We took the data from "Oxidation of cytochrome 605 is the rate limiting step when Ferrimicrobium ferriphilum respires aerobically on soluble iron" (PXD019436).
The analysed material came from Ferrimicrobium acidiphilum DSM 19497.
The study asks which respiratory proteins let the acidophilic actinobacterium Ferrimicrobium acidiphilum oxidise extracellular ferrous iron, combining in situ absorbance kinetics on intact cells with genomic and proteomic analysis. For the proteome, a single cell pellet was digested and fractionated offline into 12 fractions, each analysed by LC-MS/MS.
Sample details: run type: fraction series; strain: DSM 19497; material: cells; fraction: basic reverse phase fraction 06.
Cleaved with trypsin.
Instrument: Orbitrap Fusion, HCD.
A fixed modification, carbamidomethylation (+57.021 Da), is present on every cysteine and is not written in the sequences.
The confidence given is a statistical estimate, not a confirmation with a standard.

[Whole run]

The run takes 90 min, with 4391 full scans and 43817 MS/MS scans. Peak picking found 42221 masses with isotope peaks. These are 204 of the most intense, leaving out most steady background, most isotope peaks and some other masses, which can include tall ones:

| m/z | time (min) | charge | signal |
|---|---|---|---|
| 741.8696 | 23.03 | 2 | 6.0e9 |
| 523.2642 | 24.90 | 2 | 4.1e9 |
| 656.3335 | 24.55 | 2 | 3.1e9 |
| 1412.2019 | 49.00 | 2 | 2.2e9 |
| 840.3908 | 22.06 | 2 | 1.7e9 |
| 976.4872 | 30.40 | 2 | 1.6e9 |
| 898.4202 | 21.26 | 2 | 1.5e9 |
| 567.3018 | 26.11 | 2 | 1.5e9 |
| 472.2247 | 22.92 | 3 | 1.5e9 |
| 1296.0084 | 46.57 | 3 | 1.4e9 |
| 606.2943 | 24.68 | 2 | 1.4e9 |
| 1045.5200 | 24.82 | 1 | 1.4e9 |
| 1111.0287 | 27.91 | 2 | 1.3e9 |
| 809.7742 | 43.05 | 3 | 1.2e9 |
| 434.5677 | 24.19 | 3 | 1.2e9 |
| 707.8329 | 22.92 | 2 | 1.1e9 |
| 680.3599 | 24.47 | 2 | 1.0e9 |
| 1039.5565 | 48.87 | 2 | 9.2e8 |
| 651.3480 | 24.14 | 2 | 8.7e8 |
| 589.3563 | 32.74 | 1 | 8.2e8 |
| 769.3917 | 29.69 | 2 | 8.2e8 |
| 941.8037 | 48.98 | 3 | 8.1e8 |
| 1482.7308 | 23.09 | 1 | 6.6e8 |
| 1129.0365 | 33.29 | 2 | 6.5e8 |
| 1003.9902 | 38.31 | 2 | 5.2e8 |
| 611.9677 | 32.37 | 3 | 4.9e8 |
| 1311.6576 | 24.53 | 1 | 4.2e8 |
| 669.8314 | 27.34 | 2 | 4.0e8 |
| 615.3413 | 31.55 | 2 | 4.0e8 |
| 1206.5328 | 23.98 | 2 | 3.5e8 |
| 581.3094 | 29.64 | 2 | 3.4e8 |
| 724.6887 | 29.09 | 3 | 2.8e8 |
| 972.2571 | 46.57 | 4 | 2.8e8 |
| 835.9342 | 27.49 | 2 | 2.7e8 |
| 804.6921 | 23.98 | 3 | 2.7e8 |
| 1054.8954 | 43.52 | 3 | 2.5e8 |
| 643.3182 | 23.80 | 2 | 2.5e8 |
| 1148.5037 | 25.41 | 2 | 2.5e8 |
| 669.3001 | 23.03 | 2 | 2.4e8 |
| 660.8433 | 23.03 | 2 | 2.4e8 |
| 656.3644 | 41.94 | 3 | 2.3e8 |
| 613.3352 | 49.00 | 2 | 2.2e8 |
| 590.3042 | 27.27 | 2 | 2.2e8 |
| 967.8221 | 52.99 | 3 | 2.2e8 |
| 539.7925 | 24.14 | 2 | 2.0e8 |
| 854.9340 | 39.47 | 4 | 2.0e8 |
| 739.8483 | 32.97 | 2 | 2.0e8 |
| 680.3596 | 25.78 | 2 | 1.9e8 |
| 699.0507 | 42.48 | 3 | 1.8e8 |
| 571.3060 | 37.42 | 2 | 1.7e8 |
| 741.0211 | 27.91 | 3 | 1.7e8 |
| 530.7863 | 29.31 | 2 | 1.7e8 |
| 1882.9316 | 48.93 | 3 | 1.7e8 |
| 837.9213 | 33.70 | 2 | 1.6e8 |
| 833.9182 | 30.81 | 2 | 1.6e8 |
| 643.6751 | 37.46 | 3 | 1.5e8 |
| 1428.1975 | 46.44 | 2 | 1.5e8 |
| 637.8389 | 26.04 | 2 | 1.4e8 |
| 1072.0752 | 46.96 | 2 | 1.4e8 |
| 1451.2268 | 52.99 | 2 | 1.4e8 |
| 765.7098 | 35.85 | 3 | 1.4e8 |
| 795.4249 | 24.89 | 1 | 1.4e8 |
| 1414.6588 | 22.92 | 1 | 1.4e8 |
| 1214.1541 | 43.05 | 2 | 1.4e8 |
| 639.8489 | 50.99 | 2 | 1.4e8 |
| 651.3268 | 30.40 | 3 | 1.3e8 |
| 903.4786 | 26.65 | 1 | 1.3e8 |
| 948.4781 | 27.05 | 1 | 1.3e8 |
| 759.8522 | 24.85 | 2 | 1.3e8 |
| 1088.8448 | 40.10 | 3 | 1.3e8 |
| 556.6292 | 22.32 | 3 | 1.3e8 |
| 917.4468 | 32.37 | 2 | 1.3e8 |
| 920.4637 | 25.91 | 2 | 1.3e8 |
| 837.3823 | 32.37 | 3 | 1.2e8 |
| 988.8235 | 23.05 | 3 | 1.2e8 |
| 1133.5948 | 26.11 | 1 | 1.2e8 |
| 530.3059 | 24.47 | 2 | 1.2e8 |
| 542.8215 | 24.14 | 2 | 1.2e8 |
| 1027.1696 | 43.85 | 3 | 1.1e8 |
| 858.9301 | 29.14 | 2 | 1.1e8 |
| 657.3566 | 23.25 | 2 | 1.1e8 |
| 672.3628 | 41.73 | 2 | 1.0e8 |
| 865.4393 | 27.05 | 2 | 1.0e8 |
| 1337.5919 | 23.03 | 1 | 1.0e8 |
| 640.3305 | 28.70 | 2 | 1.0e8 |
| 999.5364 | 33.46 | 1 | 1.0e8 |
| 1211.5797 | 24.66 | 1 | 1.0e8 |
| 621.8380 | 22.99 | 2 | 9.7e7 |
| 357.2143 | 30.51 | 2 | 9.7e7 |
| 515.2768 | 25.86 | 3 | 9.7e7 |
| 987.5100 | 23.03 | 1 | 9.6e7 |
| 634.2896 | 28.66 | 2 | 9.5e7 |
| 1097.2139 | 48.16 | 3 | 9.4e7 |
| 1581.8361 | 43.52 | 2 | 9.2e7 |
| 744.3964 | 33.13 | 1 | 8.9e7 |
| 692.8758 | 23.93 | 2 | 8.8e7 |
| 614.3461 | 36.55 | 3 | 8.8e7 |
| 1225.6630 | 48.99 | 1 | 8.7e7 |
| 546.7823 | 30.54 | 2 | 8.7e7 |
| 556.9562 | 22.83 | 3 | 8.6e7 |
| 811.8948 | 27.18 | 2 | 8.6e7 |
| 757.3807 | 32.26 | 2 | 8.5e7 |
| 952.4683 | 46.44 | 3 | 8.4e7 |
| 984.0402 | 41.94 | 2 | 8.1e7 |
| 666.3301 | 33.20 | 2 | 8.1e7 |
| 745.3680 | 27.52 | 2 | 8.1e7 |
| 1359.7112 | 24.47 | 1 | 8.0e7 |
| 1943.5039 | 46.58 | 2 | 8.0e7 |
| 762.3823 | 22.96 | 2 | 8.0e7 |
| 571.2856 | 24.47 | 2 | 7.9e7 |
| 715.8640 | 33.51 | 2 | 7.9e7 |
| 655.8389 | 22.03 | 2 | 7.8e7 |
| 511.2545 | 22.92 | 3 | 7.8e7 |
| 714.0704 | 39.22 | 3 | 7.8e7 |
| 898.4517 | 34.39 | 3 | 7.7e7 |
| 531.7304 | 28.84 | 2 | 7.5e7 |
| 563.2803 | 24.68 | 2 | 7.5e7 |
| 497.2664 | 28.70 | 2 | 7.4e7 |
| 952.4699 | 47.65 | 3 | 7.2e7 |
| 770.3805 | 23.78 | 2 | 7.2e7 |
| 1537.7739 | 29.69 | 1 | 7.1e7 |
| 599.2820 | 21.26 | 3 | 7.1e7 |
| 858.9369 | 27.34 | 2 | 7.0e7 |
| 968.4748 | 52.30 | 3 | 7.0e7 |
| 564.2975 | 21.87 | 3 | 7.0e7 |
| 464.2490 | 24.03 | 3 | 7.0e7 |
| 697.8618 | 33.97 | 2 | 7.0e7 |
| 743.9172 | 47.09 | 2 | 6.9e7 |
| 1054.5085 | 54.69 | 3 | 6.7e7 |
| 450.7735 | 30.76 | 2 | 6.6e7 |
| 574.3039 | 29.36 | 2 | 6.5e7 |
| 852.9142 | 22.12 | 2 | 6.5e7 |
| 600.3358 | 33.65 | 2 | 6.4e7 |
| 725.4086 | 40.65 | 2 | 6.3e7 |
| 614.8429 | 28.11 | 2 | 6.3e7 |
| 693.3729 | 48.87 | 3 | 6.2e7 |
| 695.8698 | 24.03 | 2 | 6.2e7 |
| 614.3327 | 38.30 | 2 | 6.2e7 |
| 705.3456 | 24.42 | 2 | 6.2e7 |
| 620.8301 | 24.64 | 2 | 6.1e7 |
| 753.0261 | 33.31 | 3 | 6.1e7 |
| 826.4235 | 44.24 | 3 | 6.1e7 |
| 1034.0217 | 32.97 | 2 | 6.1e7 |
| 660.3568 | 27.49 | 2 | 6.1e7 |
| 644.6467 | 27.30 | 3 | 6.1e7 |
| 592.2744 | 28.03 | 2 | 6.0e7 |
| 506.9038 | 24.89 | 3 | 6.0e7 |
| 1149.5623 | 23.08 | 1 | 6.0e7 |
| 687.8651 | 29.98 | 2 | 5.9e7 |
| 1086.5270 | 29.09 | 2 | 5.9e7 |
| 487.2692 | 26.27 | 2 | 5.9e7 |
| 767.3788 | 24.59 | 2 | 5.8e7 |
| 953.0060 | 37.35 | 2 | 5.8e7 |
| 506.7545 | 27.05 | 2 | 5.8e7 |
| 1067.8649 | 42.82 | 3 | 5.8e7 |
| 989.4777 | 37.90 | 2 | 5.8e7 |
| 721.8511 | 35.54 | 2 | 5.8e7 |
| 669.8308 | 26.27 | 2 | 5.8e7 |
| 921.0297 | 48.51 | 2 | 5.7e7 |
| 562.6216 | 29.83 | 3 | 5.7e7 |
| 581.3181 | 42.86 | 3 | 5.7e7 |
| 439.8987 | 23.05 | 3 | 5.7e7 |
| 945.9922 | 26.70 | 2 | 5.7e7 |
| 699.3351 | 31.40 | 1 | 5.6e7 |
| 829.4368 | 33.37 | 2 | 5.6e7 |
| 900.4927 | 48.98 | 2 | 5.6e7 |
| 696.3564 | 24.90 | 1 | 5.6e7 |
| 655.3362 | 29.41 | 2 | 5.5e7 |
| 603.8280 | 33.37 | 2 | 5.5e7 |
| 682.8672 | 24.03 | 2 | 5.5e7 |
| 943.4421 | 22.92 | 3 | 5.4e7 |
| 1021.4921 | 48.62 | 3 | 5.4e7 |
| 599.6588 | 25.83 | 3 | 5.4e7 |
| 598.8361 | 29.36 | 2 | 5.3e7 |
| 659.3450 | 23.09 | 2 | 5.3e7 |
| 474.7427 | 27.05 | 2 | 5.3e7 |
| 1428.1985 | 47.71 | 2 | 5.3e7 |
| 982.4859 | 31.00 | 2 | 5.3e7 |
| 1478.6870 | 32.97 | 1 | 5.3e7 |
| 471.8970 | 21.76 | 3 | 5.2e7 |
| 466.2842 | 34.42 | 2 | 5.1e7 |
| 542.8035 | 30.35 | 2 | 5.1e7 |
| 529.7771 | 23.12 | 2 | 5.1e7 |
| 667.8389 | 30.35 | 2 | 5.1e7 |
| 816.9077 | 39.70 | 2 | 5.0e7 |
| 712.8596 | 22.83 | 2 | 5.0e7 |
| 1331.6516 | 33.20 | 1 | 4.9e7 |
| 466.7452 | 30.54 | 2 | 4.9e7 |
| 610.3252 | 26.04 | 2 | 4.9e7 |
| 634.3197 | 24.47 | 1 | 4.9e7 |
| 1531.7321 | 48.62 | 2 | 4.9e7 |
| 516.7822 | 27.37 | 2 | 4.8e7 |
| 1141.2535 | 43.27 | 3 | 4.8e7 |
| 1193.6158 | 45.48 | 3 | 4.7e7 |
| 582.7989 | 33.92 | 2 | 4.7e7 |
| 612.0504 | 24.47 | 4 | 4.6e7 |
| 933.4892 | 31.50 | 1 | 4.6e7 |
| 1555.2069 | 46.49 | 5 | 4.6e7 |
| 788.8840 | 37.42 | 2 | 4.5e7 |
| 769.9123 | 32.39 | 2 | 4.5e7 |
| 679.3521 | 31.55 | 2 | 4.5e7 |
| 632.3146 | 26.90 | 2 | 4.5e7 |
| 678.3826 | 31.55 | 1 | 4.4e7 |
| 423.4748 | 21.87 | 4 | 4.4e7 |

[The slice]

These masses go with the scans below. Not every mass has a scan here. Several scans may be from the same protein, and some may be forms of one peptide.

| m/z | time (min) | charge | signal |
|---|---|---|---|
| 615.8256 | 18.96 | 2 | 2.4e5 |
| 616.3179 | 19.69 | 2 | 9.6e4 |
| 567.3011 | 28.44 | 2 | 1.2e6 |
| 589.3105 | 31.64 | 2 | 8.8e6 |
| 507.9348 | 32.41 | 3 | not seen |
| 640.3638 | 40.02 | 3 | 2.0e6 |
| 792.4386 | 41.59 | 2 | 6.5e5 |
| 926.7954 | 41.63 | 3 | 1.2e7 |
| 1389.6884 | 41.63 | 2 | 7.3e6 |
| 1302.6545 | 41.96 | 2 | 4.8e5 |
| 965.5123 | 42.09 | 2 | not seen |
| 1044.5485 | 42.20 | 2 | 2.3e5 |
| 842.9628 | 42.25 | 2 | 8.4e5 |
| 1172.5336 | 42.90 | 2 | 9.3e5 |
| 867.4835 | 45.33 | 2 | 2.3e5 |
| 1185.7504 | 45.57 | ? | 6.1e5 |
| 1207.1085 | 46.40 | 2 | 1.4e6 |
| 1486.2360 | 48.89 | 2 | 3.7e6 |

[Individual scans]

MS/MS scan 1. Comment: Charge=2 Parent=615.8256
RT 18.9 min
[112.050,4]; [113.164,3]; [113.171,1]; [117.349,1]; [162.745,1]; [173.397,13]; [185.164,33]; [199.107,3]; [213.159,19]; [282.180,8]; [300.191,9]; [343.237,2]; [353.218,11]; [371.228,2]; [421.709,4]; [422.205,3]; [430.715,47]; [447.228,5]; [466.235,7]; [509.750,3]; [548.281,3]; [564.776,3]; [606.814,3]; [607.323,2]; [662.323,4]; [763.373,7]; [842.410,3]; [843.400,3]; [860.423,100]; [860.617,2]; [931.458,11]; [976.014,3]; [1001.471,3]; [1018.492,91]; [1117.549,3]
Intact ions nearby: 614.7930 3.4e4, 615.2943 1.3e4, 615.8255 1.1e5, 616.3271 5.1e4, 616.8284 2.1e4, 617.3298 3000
First choice: LVSAPTNTGTNR (near certain, 99%)
Protein: Putative ABC transporter-binding protein (FEAC_27220, A0A0D8FQH5)
Ions assigned: 860.42: y8, 1018.49: y10, 430.72: y8++, 185.16: a2, 213.16: b2, 931.46: y9, 353.22: b4-H2O, 300.19: b3, 282.18: b3-H2O, 763.37: y7, 466.24: y9++, 447.23: y4, 662.32: y6, 421.71: y8-H2O++, 606.81: p-H2O++, 422.21: y8-NH3++, 1117.55: y11, 843.40: y8-NH3, 548.28: y5, 509.75: y10++, 199.11: internal PT, 1001.47: y10-NH3, 842.41: y8-H2O, 607.32: p-NH3++, 371.23: b4, 343.24: a4

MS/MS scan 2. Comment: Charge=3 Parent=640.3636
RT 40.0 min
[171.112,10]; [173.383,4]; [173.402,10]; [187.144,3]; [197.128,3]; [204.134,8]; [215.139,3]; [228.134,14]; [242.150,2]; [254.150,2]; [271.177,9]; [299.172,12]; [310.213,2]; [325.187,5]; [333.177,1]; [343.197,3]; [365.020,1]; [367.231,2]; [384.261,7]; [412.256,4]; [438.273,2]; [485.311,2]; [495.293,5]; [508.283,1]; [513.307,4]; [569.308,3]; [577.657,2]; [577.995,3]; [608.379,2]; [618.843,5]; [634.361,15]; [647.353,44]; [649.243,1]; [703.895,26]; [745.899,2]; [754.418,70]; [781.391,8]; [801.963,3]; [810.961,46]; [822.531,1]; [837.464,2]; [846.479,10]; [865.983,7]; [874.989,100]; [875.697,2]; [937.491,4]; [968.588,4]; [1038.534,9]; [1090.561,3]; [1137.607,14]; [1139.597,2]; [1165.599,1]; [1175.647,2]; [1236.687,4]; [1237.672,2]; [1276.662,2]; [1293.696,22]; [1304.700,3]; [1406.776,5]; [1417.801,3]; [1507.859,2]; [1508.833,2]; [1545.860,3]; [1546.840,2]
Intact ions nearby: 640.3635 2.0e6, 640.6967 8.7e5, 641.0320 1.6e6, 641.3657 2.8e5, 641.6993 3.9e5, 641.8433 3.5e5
First choice: GIGALTIGVVTRPFGFEGK (near certain, 99%)
Protein: Cell division protein FtsZ (ftsZ, A0A0D8FTN2)
Ions assigned: 874.99: y17++, 754.42: y14++, 810.96: y15++, 647.35: y12++, 703.90: y13++, 1293.70: y12, 634.36: p-H2O+++, 1137.61: y10, 228.13: b3, 299.17: b4, 171.11: b2, 846.48: y16++, 1038.53: y9, 271.18: a4, 781.39: y7, 204.13: y2, 384.26: a5, 865.98: y17-H2O++, 618.84: y11++, 1406.78: y13, 495.29: b6-H2O, 1236.69: y11, 412.26: b5, 937.49: y8, 513.31: b6, 197.13: internal LT-H2O, 343.20: internal GALT, 569.31: y10++, 801.96: y15-H2O++, 187.14: internal LT-CO, 215.14: internal LT, 608.38: b7-H2O, 242.15: internal IGA, 485.31: a6, 1276.66: y12-NH3, 745.90: y14-NH3++, 333.18: y3

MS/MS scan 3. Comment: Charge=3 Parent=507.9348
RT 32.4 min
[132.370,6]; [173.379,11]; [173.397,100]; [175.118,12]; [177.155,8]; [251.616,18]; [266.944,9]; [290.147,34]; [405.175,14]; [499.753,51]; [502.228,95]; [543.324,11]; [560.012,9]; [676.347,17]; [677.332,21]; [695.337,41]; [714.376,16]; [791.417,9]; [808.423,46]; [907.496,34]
First choice: EHVDTLIVIPN[Deamidated]DR (near certain, 99%)
Protein: Cell division protein FtsZ (ftsZ, A0A0D8FTN2)
Ions assigned: 502.23: y4, 808.42: b7, 695.34: b6, 290.15: y2, 907.50: b8, 677.33: b6-H2O, 251.62: y4++, 714.38: y6, 405.18: y3, 175.12: y1

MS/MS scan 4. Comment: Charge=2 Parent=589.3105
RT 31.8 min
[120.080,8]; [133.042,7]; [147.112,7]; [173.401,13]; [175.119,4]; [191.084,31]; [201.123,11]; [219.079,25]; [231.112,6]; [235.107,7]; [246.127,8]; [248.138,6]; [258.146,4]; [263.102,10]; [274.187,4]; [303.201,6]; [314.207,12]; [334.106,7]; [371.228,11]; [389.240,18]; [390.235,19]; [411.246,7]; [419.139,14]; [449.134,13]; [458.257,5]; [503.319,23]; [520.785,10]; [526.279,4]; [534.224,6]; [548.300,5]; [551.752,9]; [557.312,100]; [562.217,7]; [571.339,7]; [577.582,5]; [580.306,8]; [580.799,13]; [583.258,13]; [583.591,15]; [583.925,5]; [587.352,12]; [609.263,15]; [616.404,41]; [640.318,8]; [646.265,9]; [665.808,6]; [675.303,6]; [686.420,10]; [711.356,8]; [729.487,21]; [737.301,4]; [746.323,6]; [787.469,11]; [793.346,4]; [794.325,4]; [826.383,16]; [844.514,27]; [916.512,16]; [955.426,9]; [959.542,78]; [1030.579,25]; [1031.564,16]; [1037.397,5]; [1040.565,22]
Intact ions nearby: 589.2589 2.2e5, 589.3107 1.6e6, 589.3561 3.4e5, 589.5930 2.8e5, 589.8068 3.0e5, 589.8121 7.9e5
First choice: M[Oxidation]ADDILLSGVK (near certain, 99%)
Protein: Cell division protein FtsZ (ftsZ, A0A0D8FTN2)
Ions assigned: 557.31: p-CH4SO++, 959.54: y9, 616.40: y6, 191.08: a2, 844.51: y8, 219.08: b2, 1030.58: y10, 503.32: y5, 729.49: y7, 390.24: y4, 580.80: p-NH3++, 449.13: b4, 314.21: internal LLS, 201.12: internal LS, 371.23: internal LLSG, 580.31: p-H2O++, 562.22: b5, 334.11: b3, 147.11: y1, 303.20: y3, 534.22: a5, 675.30: b6, 258.15: internal LSG
Apparently also in the isolation window: FDETVELAVR [z=2] - 175.12: y1, 263.10: b2, 274.19: y2, 587.35: y5, 686.42: y6, 787.47: y7, 916.51: y8

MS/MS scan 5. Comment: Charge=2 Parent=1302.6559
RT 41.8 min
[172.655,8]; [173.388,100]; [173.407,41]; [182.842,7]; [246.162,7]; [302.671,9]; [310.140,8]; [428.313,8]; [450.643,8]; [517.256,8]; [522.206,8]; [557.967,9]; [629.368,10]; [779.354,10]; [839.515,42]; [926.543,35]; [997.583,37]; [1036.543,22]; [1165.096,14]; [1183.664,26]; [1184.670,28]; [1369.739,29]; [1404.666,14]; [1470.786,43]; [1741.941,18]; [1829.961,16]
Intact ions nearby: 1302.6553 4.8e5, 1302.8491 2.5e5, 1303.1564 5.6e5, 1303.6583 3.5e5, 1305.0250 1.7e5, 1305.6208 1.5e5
First choice: STSPSGSATSGTITWWASPIAQVGVR (very likely, 90%)
Protein: Putative ABC transporter-binding protein (FEAC_27220, A0A0D8FQH5)
Ions assigned: 1470.79: y13, 839.52: y8, 997.58: y10, 926.54: y9, 1369.74: y12, 1184.67: y11 isotope, 1183.66: y11, 1741.94: y16, 1165.10: y23++, 629.37: y6

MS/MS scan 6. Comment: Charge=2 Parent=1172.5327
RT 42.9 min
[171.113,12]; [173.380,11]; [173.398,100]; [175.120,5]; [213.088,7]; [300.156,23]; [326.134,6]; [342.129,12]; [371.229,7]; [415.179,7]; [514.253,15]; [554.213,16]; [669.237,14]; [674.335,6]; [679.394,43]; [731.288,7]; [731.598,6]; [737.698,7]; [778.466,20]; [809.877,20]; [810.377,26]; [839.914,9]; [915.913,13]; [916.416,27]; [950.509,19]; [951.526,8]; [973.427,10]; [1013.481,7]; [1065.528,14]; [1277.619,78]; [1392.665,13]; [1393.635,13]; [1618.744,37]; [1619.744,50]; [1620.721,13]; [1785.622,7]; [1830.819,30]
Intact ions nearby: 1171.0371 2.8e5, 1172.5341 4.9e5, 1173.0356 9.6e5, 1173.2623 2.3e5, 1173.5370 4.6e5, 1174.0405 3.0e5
First choice: VAEVDPDPEDPDDGDVPFFLR (near certain, 99%)
Protein: Cell division protein FtsZ (ftsZ, A0A0D8FTN2)
Ions assigned: 1277.62: y11, 1619.74: y14 isotope, 679.39: y5, 1618.74: y14, 1830.82: y16, 916.42: y16++ isotope, 810.38: y14++ isotope, 300.16: b3, 809.88: y14++, 778.47: y6, 950.51: y8, 554.21: internal PDPED, 514.25: b5, 669.24: internal PEDPDD, 1065.53: y9, 915.91: y16++, 342.13: internal DPE, 171.11: b2, 973.43: y17++, 213.09: internal DP, 175.12: y1

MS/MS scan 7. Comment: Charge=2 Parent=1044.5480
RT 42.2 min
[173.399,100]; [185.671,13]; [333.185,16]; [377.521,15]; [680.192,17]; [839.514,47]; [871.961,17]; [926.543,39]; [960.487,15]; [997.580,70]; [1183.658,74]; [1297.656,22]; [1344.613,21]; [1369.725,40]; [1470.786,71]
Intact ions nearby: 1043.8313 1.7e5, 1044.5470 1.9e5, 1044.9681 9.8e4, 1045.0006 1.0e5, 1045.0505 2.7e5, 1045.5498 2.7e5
Compared with scan 5, this peptide measures about 516.22 Da lighter. Shared peaks include scan 5's y8, y9, y10, y11 and y13.
First choice: SATSGTITWWASPIAQVGVR (very likely, 90%)
Protein: Putative ABC transporter-binding protein (FEAC_27220, A0A0D8FQH5)
Ions assigned: 1183.66: y11, 1470.79: y13, 997.58: y10, 839.51: y8, 926.54: y9

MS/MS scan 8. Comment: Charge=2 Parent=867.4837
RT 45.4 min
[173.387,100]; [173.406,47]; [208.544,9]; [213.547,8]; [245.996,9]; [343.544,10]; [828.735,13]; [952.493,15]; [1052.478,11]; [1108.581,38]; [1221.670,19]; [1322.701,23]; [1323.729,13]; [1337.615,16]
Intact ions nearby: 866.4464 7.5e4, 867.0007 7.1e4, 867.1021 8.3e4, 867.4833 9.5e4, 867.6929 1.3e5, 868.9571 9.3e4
Compared with scan 2, the neutral mass is about 185.12 Da lighter. Moved by the same mass: scan 2's y10 to 952.49 (y8 here), y12 to 1108.58 (y10 here), y13 to 1221.67 (y11 here).
First choice: GIGALTIGVVTRPFGFE (very likely, 90%)
Protein: Cell division protein FtsZ (ftsZ, A0A0D8FTN2)
Ions assigned: 1108.58: y10, 1322.70: y12, 1221.67: y11, 952.49: y8

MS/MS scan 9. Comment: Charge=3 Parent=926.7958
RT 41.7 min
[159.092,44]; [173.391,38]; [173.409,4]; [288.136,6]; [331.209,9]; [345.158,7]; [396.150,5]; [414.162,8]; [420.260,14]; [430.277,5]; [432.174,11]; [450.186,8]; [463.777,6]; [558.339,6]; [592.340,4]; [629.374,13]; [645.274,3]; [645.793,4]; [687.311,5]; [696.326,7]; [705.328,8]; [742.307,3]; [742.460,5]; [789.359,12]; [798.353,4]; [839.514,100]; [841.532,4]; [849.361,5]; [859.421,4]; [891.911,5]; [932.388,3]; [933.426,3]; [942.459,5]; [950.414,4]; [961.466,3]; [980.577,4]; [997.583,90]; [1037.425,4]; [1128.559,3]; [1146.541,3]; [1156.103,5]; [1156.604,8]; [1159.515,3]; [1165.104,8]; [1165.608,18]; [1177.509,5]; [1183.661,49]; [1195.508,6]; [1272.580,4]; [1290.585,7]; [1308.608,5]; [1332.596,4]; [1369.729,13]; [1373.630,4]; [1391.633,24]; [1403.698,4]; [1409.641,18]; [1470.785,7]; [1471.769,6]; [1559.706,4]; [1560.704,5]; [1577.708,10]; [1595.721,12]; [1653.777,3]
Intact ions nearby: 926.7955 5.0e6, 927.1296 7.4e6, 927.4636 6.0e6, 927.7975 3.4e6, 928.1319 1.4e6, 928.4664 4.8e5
Relative to scan 5, the neutral mass is about 174.07 Da heavier. The peaks in common include that scan's y6, y8, y10, y11, y12, y13 and y23++.
First choice: SSSTSPSGSATSGTITWWASPIAQVGVR (near certain, 99%)
Protein: Putative ABC transporter-binding protein (FEAC_27220, A0A0D8FQH5)
Ions assigned: 839.51: y8, 997.58: y10, 1183.66: y11, 159.09: imm(W), 1391.63: b16-H2O, 1409.64: b16, 1165.61: y23++ isotope, 420.26: y8++, 629.37: y6, 1369.73: y12, 1595.72: b17, 432.17: b5-H2O, 1577.71: b17-H2O, 331.21: y3, 1165.10: y23++, 1156.60: y23-NH3++, 450.19: b5, 1290.59: b15-H2O, 1470.79: y13, 345.16: internal WAS, 558.34: y5, 288.14: internal TW, 463.78: y9++, 1195.51: b14, 742.46: y7, 849.36: b10, 430.28: y4, 1156.10: y23-H2O++, 1308.61: b15, 1177.51: b14-H2O, 950.41: b11, 592.34: y11++, 932.39: b11-H2O

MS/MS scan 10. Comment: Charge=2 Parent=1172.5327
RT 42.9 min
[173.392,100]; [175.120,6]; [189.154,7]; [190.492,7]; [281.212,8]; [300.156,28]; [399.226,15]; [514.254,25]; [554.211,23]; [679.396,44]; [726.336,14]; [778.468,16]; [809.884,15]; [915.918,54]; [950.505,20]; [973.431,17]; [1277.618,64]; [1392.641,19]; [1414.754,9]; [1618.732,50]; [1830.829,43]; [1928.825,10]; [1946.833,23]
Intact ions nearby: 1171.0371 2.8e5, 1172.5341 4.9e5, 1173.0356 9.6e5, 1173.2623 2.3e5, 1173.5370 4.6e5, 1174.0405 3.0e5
Same precursor as scan 6 and at about the same time. Shared peaks include scan 6's y6, y8, y11, y14, y14++, y16, y16++ and y17++.
First choice: VAEVDPDPEDPDDGDVPFFLR (near certain, 99%)
Protein: Cell division protein FtsZ (ftsZ, A0A0D8FTN2)
Ions assigned: 1277.62: y11, 915.92: y16++, 1618.73: y14, 679.40: y5, 1830.83: y16, 300.16: b3, 514.25: b5, 554.21: internal PDPED, 950.51: y8, 1392.64: y12, 973.43: y17++, 778.47: y6, 809.88: y14++, 399.23: b4, 726.34: b7, 1928.83: y17-NH3, 175.12: y1

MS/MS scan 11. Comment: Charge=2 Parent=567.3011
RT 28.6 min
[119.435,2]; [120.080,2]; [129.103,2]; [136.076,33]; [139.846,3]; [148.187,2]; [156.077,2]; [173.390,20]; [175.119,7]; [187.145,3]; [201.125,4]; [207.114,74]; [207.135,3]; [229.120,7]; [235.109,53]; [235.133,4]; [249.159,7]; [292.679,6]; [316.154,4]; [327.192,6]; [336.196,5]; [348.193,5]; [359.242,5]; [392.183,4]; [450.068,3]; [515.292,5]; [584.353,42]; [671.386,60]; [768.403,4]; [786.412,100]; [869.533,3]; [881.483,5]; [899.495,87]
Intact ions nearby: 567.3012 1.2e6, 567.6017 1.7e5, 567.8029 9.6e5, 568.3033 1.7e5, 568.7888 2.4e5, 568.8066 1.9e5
First choice: AYLDSPQAIR (near certain, 99%)
Protein: Putative ABC transporter-binding protein (FEAC_27220, A0A0D8FQH5)
Ions assigned: 786.41: y7, 899.50: y8, 207.11: a2, 671.39: y6, 235.11: b2, 584.35: y5, 136.08: imm(Y), 229.12: internal LD, 175.12: y1, 292.68: y5++, 327.19: y6-H2O++, 881.48: y8-H2O, 348.19: b3, 359.24: y3, 336.20: y6++, 201.13: internal LD-CO, 768.40: y7-H2O, 392.18: internal YLD

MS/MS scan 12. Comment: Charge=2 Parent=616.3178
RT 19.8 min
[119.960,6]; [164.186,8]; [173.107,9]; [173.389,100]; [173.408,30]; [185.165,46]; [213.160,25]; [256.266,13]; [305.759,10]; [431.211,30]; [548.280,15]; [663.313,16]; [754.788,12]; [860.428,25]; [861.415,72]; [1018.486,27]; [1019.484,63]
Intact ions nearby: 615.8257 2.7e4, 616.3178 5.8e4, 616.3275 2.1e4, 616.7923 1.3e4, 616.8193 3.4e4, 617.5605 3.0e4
Compared with scan 1, the neutral mass is about 0.98 Da heavier. The peaks in common include scan 1's b2 and y5. Shifted by that mass, divided by the ion's charge: scan 1's y6 to 663.31, y8 to 861.42, y8++ to 431.21, y10 to 1019.48.
First choice: LVSAPTN[Deamidated]TGTNR (very likely, 85%)
Protein: Putative ABC transporter-binding protein (FEAC_27220, A0A0D8FQH5)
Ions assigned: 861.42: y8, 1019.48: y10, 185.17: a2, 431.21: y8++, 213.16: b2, 663.31: y6, 548.28: y5

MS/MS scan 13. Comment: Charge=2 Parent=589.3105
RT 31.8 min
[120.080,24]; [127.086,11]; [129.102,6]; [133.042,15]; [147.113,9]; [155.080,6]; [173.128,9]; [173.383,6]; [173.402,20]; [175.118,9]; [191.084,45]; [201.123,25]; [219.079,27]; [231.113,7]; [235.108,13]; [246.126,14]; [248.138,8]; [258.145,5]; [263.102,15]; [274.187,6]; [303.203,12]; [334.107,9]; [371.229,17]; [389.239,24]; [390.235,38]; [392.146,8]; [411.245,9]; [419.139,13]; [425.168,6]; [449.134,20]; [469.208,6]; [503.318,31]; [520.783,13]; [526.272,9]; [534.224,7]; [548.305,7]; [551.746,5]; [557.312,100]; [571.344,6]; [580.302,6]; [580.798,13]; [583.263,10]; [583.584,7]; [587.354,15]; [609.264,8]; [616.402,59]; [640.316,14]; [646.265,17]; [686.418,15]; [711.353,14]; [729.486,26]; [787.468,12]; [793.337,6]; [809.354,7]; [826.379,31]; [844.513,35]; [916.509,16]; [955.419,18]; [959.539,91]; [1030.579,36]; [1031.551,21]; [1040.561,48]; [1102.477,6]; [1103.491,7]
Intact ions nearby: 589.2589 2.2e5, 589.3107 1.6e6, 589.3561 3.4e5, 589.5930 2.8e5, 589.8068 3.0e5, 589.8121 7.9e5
Same precursor as scan 4 and at about the same time. The peaks in common include that scan's y3, y4, y5, y6, y7, y8, y9 and y10.
First choice: M[Oxidation]ADDILLSGVK (near certain, 99%)
Protein: Cell division protein FtsZ (ftsZ, A0A0D8FTN2)
Ions assigned: 557.31: p-CH4SO++, 959.54: y9, 616.40: y6, 191.08: a2, 390.24: y4, 1030.58: y10, 844.51: y8, 503.32: y5, 219.08: b2, 729.49: y7, 449.13: b4, 371.23: internal LLSG, 580.80: p-NH3++, 303.20: y3, 334.11: b3, 147.11: y1, 580.30: p-H2O++, 155.08: b2-CH4SO, 129.10: y1-H2O, 258.15: internal LSG
Apparently also in the isolation window: FDETVELAVR [z=2] - 175.12: y1, 263.10: b2, 274.19: y2, 392.15: b3, 587.35: y5, 686.42: y6, 787.47: y7, 916.51: y8

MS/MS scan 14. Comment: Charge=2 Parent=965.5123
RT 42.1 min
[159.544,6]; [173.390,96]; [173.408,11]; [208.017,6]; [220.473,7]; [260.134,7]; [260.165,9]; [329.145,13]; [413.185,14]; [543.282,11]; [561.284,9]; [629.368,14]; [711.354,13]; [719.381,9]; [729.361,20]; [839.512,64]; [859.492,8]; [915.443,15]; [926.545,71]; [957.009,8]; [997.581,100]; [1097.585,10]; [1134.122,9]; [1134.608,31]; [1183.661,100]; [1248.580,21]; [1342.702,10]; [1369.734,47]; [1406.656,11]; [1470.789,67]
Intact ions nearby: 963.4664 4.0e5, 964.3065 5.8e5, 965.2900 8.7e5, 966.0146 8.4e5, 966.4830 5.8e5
Compared with scan 7, the neutral mass is about 158.07 Da lighter. Recurring here: scan 7's y8, y9, y10, y11 and y13.
First choice: TSGTITWWASPIAQVGVR (very likely, 90%)
Protein: Putative ABC transporter-binding protein (FEAC_27220, A0A0D8FQH5)
Ions assigned: 997.58: y10, 1183.66: y11, 926.55: y9, 1470.79: y13, 839.51: y8, 1369.73: y12, 729.36: b7-H2O, 915.44: b8-H2O, 629.37: y6, 329.15: b4-H2O, 543.28: b6-H2O, 561.28: b6, 957.01: p-NH3++

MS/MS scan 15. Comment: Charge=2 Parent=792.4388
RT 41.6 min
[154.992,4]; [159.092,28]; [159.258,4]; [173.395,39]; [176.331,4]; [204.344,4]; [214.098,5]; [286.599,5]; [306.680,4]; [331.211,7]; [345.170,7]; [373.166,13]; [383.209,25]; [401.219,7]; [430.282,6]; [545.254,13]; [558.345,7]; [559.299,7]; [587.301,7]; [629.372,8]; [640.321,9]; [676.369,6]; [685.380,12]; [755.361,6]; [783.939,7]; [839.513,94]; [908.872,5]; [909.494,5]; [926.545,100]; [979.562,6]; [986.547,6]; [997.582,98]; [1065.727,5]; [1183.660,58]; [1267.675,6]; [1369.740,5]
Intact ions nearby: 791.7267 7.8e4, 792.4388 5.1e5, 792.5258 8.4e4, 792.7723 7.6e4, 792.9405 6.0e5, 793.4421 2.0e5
Compared with scan 14, the neutral mass is about 346.15 Da lighter. Shared peaks include that scan's y6, y8, y9, y10, y11 and y12.
First choice: ITWWASPIAQVGVR (near certain, 99%)
Protein: Putative ABC transporter-binding protein (FEAC_27220, A0A0D8FQH5)
Ions assigned: 926.55: y9, 997.58: y10, 839.51: y8, 1183.66: y11, 159.09: imm(W), 383.21: b3-H2O, 373.17: internal WW, 545.25: internal TWWA, 685.38: y12++, 640.32: b5-H2O, 629.37: y6, 558.35: y5, 345.17: internal WW-CO, 401.22: b3, 783.94: p-NH3++, 587.30: b4, 331.21: y3, 979.56: y10-H2O, 676.37: y12-H2O++, 430.28: y4, 1369.74: y12

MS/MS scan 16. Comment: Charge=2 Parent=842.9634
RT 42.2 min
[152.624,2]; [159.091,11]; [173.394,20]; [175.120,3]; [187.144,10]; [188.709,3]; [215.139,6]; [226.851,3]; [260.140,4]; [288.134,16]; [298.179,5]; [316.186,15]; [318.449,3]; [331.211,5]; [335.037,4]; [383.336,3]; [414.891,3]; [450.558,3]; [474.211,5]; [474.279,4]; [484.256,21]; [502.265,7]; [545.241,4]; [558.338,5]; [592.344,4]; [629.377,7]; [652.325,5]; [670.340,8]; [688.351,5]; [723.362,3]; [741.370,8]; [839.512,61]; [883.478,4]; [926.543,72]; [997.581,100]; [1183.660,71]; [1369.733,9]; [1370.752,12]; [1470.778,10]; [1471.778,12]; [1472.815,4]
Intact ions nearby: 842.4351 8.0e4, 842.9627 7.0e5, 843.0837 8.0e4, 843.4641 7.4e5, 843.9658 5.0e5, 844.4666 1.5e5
Compared with scan 15, the neutral mass is about 101.05 Da heavier. Recurring here: scan 15's y3, y5, y6, y8, y9, y10, y11 and y12. Moved by the same mass: that scan's b3 to 502.27 (b4 here), b4 to 688.35 (b5 here).
First choice: TITWWASPIAQVGVR (near certain, 99%)
Protein: Putative ABC transporter-binding protein (FEAC_27220, A0A0D8FQH5)
Ions assigned: 997.58: y10, 926.54: y9, 1183.66: y11, 839.51: y8, 484.26: b4-H2O, 288.13: internal TW, 316.19: b3, 1471.78: y13 isotope, 159.09: imm(W), 187.14: a2, 1470.78: y13, 1369.73: y12, 670.34: b5-H2O, 741.37: b6-H2O, 502.27: b4, 629.38: y6, 215.14: b2, 298.18: b3-H2O, 331.21: y3, 558.34: y5, 474.21: internal TWW, 688.35: b5, 260.14: internal TW-CO, 592.34: y11++, 175.12: y1

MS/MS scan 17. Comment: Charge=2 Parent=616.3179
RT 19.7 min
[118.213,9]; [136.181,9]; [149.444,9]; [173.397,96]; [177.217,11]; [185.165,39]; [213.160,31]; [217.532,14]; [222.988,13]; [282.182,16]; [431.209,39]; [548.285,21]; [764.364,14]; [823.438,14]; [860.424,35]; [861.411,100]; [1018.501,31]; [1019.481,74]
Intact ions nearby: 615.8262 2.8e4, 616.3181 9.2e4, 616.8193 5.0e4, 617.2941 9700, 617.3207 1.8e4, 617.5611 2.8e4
The same precursor as scan 12 and at about the same time. The peaks in common include that scan's b2, y5, y8, y8++ and y10.
First choice: LVSAPTN[Deamidated]TGTNR (very likely, 85%)
Protein: Putative ABC transporter-binding protein (FEAC_27220, A0A0D8FQH5)
Ions assigned: 861.41: y8, 1019.48: y10, 185.17: a2, 431.21: y8++, 213.16: b2, 548.29: y5, 282.18: b3-H2O, 764.36: y7

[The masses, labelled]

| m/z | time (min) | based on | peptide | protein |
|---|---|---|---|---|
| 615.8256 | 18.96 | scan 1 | LVSAPTNTGTNR | Putative ABC transporter-binding protein (A0A0D8FQH5) |
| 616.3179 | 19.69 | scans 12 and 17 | LVSAPTN[Deamidated]TGTNR | Putative ABC transporter-binding protein (A0A0D8FQH5) |
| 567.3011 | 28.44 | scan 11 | AYLDSPQAIR | Putative ABC transporter-binding protein (A0A0D8FQH5) |
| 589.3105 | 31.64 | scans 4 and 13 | M[Oxidation]ADDILLSGVK | ftsZ |
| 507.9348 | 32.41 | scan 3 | EHVDTLIVIPN[Deamidated]DR | ftsZ |
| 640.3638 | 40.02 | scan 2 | GIGALTIGVVTRPFGFEGK | ftsZ |
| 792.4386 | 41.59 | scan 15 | ITWWASPIAQVGVR | Putative ABC transporter-binding protein (A0A0D8FQH5) |
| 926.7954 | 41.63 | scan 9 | SSSTSPSGSATSGTITWWASPIAQVGVR | Putative ABC transporter-binding protein (A0A0D8FQH5) |
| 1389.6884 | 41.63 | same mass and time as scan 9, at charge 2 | SSSTSPSGSATSGTITWWASPIAQVGVR | Putative ABC transporter-binding protein (A0A0D8FQH5) |
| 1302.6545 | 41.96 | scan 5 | STSPSGSATSGTITWWASPIAQVGVR | Putative ABC transporter-binding protein (A0A0D8FQH5) |
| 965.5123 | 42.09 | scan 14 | TSGTITWWASPIAQVGVR | Putative ABC transporter-binding protein (A0A0D8FQH5) |
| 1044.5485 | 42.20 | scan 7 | SATSGTITWWASPIAQVGVR | Putative ABC transporter-binding protein (A0A0D8FQH5) |
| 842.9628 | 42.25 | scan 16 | TITWWASPIAQVGVR | Putative ABC transporter-binding protein (A0A0D8FQH5) |
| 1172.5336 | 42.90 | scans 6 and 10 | VAEVDPDPEDPDDGDVPFFLR | ftsZ |
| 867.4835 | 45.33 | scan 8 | GIGALTIGVVTRPFGFE | ftsZ |
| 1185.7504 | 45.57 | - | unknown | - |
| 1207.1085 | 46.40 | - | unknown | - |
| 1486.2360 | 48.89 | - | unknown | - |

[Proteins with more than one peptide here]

- Scans 1, 5, 7, 9, 11, 12, 14, 15, 16 and 17: 8 peptides of Putative ABC transporter-binding protein (FEAC_27220, A0A0D8FQH5). These scans cover residues 38-65, 83-94 and 239-248 of its 445 residues.
- Scans 2, 3, 4, 6, 8, 10 and 13: 5 peptides of Cell division protein FtsZ (ftsZ, A0A0D8FTN2). These scans cover residues 120-138, 153-165, 182-192 and 350-370 of its 370 residues.